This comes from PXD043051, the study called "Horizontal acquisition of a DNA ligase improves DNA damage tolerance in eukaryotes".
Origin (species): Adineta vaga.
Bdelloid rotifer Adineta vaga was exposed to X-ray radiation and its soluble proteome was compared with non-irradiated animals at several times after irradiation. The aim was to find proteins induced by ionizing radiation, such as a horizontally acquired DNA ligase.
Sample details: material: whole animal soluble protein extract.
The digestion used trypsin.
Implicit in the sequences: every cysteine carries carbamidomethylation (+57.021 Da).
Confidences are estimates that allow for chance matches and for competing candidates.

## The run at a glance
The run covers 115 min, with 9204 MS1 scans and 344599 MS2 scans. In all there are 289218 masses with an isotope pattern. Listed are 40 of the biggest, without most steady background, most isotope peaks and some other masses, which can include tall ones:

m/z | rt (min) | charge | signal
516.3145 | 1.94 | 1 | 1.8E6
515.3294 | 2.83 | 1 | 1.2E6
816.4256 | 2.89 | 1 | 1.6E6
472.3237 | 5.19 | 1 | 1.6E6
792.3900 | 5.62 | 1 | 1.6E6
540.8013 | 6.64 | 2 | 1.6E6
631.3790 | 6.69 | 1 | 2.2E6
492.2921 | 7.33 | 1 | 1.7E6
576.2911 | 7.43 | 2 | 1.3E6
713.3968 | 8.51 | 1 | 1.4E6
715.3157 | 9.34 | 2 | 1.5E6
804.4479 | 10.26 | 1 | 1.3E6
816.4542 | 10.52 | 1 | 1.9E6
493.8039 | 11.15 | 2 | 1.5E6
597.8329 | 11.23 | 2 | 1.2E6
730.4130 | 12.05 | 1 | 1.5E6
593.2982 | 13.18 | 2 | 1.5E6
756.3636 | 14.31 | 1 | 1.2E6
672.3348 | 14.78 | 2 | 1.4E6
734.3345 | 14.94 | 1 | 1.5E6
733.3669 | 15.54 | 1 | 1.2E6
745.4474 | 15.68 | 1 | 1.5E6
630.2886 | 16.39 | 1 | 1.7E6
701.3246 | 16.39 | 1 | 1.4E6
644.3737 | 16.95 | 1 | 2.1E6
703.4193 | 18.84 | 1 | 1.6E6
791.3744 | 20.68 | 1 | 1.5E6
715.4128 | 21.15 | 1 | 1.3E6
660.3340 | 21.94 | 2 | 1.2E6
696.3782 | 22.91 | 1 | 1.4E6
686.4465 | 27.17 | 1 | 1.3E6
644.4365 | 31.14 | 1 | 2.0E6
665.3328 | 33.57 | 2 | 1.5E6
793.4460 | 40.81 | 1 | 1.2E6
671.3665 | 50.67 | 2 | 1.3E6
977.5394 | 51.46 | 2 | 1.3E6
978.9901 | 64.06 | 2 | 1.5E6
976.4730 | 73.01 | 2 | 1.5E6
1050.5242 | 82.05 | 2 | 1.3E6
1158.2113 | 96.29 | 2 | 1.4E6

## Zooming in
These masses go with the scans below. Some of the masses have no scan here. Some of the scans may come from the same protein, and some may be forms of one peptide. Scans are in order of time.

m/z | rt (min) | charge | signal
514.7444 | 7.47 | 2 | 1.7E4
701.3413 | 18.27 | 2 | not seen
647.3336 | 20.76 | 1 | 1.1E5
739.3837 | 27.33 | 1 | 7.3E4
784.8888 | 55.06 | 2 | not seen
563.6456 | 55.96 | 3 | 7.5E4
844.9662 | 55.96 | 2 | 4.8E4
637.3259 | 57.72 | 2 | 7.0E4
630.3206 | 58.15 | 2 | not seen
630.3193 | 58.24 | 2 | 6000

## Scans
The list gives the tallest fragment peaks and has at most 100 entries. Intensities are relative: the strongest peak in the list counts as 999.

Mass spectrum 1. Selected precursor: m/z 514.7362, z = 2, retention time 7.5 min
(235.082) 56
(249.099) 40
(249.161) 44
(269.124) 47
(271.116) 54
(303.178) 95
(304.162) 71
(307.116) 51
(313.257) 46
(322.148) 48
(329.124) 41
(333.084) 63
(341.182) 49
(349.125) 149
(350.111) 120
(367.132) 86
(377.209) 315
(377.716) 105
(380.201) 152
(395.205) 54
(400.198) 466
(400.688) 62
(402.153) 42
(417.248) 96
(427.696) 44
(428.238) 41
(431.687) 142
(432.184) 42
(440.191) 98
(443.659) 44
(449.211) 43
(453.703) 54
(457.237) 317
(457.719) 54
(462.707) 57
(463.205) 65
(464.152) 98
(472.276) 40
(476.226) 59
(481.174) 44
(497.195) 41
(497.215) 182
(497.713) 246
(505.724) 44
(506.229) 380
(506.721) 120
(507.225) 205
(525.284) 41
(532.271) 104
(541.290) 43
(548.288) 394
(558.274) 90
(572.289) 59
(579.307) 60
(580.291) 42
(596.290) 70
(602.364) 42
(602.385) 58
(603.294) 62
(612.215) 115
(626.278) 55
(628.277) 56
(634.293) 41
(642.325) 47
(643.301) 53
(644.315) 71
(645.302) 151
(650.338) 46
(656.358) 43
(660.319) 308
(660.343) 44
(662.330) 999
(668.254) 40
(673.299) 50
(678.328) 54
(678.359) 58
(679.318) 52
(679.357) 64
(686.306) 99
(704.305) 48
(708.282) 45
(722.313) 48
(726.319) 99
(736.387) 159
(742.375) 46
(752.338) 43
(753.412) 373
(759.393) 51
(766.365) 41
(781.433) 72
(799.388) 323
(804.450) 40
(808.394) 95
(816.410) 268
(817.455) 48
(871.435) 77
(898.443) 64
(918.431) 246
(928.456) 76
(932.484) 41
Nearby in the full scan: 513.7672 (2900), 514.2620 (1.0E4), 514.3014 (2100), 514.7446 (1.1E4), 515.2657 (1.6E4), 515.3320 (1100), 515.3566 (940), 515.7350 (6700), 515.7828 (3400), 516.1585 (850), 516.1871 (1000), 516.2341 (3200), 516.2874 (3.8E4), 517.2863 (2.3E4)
Peak labels:
| m/z | ion |
|---|---|
| 304.162 | y2 +ER |
| 417.248 | y3 +I |
| 548.288 | y4 +M |
| 662.330 | y5 +N |
| 799.388 | y6 +H |
| 400.198 | y6^2+ |
| 367.132 | b3 +DNH |
| 481.174 | b4 +N |
| 612.215 | b5 +M |
| 644.315 | y5-18 |
| 645.302 | y5-17 |
| 349.125 | b3-18 |
| 350.111 | b3-17 |
| 464.152 | b4-17 |
| 708.282 | b6-17 |
| 505.724 | parent-18^2+ |
| 497.195 | NHNM internal |
Candidate sequences:
1. DNHNMIER, 0.95

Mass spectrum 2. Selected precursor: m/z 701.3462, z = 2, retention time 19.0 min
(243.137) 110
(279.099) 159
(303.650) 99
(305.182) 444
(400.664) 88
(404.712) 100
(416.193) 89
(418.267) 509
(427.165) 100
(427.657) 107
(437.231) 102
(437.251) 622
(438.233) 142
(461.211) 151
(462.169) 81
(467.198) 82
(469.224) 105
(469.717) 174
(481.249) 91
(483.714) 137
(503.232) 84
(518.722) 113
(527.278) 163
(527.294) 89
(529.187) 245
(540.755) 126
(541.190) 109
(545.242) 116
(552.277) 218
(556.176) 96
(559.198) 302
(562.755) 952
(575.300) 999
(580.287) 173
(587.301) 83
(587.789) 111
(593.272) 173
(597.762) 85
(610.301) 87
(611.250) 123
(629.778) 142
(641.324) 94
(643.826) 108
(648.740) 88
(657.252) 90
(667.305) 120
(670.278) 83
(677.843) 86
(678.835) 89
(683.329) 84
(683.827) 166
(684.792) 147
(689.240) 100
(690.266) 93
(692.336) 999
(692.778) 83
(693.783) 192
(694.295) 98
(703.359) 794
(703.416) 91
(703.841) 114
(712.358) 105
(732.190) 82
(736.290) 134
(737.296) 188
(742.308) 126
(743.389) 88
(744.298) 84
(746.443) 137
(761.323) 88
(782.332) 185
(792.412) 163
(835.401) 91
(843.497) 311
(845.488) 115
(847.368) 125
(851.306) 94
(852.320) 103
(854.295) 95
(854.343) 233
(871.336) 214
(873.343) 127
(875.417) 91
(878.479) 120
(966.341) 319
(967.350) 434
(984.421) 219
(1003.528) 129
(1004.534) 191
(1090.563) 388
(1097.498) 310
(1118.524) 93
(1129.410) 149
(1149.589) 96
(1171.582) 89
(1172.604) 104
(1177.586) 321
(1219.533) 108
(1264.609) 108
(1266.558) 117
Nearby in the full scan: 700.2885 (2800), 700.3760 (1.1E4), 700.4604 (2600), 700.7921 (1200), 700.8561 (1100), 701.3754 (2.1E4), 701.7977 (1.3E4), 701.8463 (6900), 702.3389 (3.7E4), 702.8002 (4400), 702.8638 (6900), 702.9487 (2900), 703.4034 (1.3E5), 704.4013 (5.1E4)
Peak labels:
| m/z | ion |
|---|---|
| 305.182 | y3 +SAK |
| 418.267 | y4 +L |
| 746.443 | y7 +TNI |
| 843.497 | y8 +P |
| 1003.528 | y9 +C |
| 1090.563 | y10 +S |
| 1177.586 | y11 +S |
| 1264.609 | y12 +S |
| 559.198 | b5 |
| 871.336 | b8 +PTN |
| 984.421 | b9 +I |
| 1097.498 | b10 +L |
| 580.287 | y11-18^2+ |
| 541.190 | b5-18 |
| 427.165 | b8-18^2+ |
| 427.657 | b8-17^2+ |
| 483.714 | b9-18^2+ |
| 692.336 | parent-18^2+ |
Candidate sequences:
1. HSSSCPTNILSAK, 0.99
Further peaks fit a co-eluting peptide: YDADRDDDYVR, charge 2, m/z 701.80; its peaks: b2 279.099, y3 437.251, y4 552.277, y5 667.305, b6 736.290, y6 782.332, b8 966.341, b9 1129.410

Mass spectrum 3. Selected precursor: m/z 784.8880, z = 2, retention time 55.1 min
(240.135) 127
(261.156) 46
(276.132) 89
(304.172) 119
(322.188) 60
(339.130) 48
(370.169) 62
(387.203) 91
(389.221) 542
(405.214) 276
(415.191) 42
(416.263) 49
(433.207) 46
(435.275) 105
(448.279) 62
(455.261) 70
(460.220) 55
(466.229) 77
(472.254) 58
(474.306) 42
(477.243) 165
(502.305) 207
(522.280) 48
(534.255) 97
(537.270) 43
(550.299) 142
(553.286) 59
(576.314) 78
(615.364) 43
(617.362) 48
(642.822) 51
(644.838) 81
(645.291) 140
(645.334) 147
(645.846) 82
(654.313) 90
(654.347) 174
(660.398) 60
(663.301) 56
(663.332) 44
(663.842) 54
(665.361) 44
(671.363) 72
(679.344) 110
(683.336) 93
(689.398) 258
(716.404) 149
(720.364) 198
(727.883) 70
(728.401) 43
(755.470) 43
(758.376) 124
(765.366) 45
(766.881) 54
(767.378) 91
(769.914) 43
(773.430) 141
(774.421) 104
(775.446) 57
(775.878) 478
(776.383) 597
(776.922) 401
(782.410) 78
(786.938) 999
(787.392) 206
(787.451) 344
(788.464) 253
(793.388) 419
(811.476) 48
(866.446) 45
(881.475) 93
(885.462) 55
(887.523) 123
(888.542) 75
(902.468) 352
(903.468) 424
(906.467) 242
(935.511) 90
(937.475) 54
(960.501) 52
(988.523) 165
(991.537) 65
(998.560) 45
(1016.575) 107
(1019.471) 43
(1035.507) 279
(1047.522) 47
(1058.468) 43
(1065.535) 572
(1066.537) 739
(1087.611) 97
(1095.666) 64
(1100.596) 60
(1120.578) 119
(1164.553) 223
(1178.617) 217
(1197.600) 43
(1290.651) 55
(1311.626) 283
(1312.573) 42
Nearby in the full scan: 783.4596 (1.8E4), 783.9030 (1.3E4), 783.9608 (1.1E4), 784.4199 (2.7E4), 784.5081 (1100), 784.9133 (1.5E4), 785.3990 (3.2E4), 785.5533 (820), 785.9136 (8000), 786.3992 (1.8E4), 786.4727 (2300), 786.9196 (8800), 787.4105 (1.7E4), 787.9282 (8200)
Peak labels:
| m/z | ion |
|---|---|
| 322.188 | y2 +FR |
| 435.275 | y3 +L |
| 550.299 | y4 +D |
| 679.344 | y5 +Q(+0.98) |
| 793.388 | y6 +N |
| 906.467 | y7 +I |
| 1035.507 | y8 +E |
| 1164.553 | y9 +E |
| 1311.626 | y10 +F |
| 720.364 | y11^2+ +K |
| 405.214 | b3 +EKF |
| 534.255 | b4 +E |
| 663.301 | b5 +E |
| 776.383 | b6 +I |
| 1019.471 | b8 +NQ(+0.98) |
| 240.135 | b2-18 |
| 387.203 | b3-18 |
| 645.291 | b5-18 |
| 758.376 | b6-18 |
| 775.878 | parent-18^2+ |
Candidate sequences:
1. EKFEEINQ(+0.98)DLFR, 0.98

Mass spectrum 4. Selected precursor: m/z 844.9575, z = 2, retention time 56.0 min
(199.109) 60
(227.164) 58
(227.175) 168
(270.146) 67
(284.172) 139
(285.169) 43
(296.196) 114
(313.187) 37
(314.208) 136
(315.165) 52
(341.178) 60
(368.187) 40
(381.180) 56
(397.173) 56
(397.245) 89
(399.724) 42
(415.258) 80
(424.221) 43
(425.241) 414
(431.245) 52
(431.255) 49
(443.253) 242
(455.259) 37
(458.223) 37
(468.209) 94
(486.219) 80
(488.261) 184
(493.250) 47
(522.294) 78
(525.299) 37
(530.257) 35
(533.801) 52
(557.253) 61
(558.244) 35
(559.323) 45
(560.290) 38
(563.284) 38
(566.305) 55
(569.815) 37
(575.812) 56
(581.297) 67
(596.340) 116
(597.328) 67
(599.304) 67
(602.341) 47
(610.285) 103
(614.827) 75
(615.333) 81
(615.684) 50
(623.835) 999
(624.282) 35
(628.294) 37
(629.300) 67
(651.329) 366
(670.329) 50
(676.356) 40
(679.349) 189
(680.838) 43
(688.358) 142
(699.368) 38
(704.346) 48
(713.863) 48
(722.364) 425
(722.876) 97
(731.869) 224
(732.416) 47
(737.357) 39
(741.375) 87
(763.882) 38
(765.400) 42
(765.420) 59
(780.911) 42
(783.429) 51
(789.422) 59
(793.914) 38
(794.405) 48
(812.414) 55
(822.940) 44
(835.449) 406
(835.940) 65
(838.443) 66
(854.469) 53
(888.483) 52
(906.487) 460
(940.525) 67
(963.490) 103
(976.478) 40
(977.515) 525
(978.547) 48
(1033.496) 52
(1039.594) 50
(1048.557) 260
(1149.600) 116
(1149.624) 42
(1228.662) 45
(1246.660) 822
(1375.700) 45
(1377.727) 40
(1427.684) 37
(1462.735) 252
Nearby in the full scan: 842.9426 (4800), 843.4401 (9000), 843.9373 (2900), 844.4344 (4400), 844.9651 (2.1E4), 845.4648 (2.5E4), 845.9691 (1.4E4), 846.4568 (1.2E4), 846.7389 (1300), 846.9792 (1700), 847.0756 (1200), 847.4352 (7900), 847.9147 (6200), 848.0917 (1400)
Peak labels:
| m/z | ion |
|---|---|
| 284.172 | y2 +HK |
| 431.245 | y3 +F |
| 488.261 | y4 +G |
| 651.329 | y5 +Y |
| 722.364 | y6 +A |
| 835.449 | y7 +L |
| 906.487 | y8 +A |
| 977.515 | y9 +A |
| 1048.557 | y10 +A |
| 1149.600 | y11 +T |
| 1246.660 | y12 +P |
| 623.835 | y12^2+ |
| 1375.700 | y13 +E |
| 688.358 | y13^2+ |
| 1462.735 | y14 +S |
| 731.869 | y14^2+ |
| 227.175 | b2 +II |
| 314.208 | b3 +S |
| 443.253 | b4 +E |
| 783.429 | b8 |
| 854.469 | b9 +A |
| 566.305 | y11-18^2+ |
| 1228.662 | y12-18 |
| 614.827 | y12-18^2+ |
| 679.349 | y13-18^2+ |
| 722.876 | y14-18^2+ |
| 296.196 | b3-18 |
| 425.241 | b4-18 |
| 522.294 | b5-18 |
| 765.420 | b8-18 |
| 415.258 | a4 |
| 835.940 | parent-18^2+ |
| 199.109 | PT internal |
| 270.146 | PTA internal |
| 315.165 | TAAA internal |
| 615.333 | y12-18^2+ 13C |
Candidate sequences:
1. IISEPTAAALAYGFHK, 0.99

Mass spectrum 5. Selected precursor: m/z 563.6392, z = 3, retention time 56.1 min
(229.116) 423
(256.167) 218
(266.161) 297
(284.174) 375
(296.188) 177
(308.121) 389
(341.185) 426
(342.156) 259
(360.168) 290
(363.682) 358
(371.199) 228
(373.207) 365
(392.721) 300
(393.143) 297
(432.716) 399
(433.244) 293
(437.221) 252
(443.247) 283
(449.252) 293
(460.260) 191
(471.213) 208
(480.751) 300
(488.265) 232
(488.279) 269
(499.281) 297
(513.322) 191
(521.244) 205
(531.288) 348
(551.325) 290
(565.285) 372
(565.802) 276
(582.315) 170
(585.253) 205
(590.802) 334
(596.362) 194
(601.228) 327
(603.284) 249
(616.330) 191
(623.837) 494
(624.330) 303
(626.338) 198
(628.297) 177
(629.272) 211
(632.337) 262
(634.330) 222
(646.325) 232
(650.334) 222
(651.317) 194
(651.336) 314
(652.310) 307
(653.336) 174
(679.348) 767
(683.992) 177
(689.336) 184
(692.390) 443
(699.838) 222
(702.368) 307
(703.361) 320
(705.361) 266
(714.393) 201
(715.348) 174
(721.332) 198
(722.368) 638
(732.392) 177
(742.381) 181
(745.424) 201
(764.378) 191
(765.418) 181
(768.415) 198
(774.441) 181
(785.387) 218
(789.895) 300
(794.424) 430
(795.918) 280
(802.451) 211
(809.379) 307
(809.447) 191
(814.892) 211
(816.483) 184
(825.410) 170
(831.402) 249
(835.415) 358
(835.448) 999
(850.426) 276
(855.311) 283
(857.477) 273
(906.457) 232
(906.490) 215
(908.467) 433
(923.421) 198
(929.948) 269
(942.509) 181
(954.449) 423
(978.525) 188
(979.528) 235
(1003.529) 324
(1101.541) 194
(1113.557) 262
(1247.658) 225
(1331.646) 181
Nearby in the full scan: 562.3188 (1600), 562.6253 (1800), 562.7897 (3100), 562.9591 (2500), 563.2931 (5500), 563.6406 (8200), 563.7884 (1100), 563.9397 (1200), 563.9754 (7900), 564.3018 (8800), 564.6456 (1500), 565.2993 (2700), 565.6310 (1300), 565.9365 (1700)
The same neutral mass as scan 4, at another charge and at about the same time. Shared peaks include scan 4's y2, y4, y5, y6, y7, y8 and y12^2+.
Peak labels:
| m/z | ion |
|---|---|
| 284.174 | y2 +HK |
| 488.265 | y4 +GF |
| 651.336 | y5 +Y |
| 722.368 | y6 +A |
| 835.448 | y7 +L |
| 906.490 | y8 +A |
| 623.837 | y12^2+ |
| 266.161 | y2-18 |
| 480.751 | y9-17^2+ |
| 679.348 | y13-18^2+ |
| 765.418 | b8-18 |
Candidate sequences:
1. IISEPTAAALAYGFHK, 0.90

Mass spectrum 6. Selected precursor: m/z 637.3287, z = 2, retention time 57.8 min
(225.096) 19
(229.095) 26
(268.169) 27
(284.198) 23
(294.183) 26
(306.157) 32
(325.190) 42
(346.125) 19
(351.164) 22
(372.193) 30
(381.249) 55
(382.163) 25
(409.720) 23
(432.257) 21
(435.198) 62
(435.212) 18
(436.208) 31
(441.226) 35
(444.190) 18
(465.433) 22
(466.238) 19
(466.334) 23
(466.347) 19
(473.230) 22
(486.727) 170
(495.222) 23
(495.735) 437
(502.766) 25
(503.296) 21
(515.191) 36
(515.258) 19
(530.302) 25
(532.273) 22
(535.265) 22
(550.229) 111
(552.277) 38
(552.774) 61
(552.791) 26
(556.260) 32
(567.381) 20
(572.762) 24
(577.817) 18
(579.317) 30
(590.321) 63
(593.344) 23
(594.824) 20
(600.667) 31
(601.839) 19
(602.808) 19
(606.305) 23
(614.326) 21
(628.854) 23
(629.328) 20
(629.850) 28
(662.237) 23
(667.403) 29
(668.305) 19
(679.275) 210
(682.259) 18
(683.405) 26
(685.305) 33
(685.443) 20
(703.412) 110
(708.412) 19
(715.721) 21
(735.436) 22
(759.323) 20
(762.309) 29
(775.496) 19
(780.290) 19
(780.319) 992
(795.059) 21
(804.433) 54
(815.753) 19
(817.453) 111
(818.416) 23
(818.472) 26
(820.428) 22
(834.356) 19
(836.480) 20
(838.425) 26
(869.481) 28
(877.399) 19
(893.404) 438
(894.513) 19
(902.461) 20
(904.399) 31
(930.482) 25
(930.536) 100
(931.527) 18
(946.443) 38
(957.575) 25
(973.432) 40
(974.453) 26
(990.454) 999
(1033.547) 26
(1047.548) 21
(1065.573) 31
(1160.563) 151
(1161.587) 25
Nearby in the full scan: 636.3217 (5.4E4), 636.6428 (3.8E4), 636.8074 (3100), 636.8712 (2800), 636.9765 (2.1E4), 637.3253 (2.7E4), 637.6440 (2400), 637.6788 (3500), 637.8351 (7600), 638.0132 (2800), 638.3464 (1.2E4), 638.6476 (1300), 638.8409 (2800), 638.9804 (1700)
Peak labels:
| m/z | ion |
|---|---|
| 306.157 | y2 +MR |
| 435.198 | y3 +E |
| 550.229 | y4 +D |
| 679.275 | y5 +E |
| 780.319 | y6 +T |
| 893.404 | y7 +L |
| 990.454 | y8 +P |
| 495.735 | y8^2+ |
| 552.277 | y9^2+ +L |
| 1160.563 | y10 +G |
| 284.198 | b3 +IGL |
| 381.249 | b4 +P |
| 662.237 | y5-17 |
| 762.309 | y6-18 |
| 973.432 | y8-17 |
| 486.727 | y8-18^2+ |
| 346.125 | TED internal |
| 556.260 | PLTED internal |
| 685.305 | PLTEDE internal |
Candidate sequences:
1. IGLPLTEDEMR, 0.99

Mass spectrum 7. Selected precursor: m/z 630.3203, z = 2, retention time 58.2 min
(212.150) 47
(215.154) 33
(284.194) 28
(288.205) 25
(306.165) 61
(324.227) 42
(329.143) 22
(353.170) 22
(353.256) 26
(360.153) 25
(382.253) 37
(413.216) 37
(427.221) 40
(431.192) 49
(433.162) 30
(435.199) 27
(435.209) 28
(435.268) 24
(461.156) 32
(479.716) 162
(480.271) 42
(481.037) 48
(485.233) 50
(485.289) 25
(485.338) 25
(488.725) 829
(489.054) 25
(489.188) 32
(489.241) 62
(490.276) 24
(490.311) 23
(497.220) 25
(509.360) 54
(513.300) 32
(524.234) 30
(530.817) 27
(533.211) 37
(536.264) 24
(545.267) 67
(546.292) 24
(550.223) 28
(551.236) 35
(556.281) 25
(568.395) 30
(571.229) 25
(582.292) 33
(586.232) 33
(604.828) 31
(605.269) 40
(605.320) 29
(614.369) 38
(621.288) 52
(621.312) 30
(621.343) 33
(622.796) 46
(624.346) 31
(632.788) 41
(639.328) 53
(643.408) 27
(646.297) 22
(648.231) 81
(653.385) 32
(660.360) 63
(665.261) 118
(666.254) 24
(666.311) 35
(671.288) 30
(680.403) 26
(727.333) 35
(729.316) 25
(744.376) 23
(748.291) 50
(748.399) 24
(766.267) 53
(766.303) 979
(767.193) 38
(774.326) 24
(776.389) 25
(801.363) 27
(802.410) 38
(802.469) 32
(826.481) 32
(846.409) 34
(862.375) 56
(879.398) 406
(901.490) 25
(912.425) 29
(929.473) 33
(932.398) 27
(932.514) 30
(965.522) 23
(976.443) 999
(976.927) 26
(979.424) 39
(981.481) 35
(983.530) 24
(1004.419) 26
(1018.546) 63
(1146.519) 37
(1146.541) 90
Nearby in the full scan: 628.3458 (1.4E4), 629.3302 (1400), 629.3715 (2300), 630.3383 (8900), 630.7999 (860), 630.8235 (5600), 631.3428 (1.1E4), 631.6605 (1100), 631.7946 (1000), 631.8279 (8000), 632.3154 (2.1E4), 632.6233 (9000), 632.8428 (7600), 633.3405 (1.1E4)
Peak labels:
| m/z | ion |
|---|---|
| 306.165 | y2 +MR |
| 435.199 | y3 +E |
| 550.223 | y4 +D |
| 665.261 | y5 +D |
| 766.303 | y6 +T |
| 879.398 | y7 +L |
| 976.443 | y8 +P |
| 488.725 | y8^2+ |
| 545.267 | y9^2+ +L |
| 1146.541 | y10 +G |
| 284.194 | b3 +IGL |
| 533.211 | y4-17 |
| 648.231 | y5-17 |
| 748.291 | y6-18 |
| 862.375 | y7-17 |
| 431.192 | y7-18^2+ |
| 479.716 | y8-18^2+ |
| 536.264 | y9-18^2+ |
| 621.312 | parent-18^2+ |
| 324.227 | LPL internal |
| 427.221 | PLTD internal |
| 671.288 | PLTDDE internal |
Candidate sequences:
1. IGLPLTDDEMR, 0.99

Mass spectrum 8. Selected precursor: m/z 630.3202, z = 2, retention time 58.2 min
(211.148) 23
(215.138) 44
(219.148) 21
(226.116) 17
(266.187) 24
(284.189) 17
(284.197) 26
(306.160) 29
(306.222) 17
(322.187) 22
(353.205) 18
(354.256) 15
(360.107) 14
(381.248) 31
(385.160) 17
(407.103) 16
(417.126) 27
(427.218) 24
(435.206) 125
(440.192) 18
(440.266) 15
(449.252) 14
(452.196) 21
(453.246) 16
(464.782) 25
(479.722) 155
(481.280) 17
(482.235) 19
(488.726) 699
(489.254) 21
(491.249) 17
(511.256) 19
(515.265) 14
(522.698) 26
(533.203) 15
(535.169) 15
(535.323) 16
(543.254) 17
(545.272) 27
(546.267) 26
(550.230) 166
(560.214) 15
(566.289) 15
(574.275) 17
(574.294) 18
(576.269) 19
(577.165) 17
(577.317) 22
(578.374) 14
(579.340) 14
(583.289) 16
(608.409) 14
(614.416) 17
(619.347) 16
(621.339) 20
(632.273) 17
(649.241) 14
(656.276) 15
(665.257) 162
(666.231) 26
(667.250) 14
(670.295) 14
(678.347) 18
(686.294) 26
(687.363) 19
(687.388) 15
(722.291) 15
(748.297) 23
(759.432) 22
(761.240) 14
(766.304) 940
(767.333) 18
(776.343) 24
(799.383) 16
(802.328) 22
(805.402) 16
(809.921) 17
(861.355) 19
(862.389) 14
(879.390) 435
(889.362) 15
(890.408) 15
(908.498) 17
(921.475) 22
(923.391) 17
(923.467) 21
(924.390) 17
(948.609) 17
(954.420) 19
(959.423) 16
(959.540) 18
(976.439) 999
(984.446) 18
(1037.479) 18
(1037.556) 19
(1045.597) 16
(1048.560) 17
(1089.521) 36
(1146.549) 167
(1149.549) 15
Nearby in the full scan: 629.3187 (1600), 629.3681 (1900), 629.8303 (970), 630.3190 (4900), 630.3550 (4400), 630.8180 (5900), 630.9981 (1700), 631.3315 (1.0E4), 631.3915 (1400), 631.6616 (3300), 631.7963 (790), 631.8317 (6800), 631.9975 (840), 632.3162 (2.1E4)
The same precursor as scan 7 and at about the same time. Shared peaks include scan 7's y4, y5, y6, y7, y8, y8^2+, y9^2+ and y10.
Peak labels:
| m/z | ion |
|---|---|
| 306.160 | y2 +MR |
| 435.206 | y3 +E |
| 550.230 | y4 +D |
| 665.257 | y5 +D |
| 766.304 | y6 +T |
| 879.390 | y7 +L |
| 440.192 | y7^2+ |
| 976.439 | y8 +P |
| 488.726 | y8^2+ |
| 1089.521 | y9 +L |
| 545.272 | y9^2+ |
| 1146.549 | y10 +G |
| 284.197 | b3 +IGL |
| 381.248 | b4 +P |
| 533.203 | y4-17 |
| 748.297 | y6-18 |
| 959.423 | y8-17 |
| 479.722 | y8-18^2+ |
| 266.187 | b3-18 |
| 215.138 | LT internal |
| 360.107 | DDE internal |
| 427.218 | PLTD internal |
Candidate sequences:
1. IGLPLTDDEMR, 0.99

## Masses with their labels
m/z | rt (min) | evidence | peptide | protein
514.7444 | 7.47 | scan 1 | DNHNMIER | BHLH domain-containing protein (A0A813N7V8)
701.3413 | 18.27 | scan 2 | HSSSCPTNILSAK | BHLH domain-containing protein (A0A813N7V8)
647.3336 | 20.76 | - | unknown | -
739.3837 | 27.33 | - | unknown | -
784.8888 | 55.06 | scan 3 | EKFEEINQ(+0.98)DLFR | BHLH domain-containing protein (A0A813N7V8)
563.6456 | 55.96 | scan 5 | IISEPTAAALAYGFHK | BHLH domain-containing protein (A0A813N7V8)
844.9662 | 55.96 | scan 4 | IISEPTAAALAYGFHK | BHLH domain-containing protein (A0A813N7V8)
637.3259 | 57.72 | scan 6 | IGLPLTEDEMR | BHLH domain-containing protein (A0A813N7V8)
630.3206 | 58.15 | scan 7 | IGLPLTDDEMR | a variant or close relative of BHLH domain-containing protein (A0A813N7V8)
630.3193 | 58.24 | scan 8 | IGLPLTDDEMR | a variant or close relative of BHLH domain-containing protein (A0A813N7V8)

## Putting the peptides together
- Scans 1, 2, 3, 4, 5, 6, 7 and 8: 6 peptides of BHLH domain-containing protein (EDS130_LOCUS1379, A0A813N7V8, Adineta ricciae) or of its close relatives.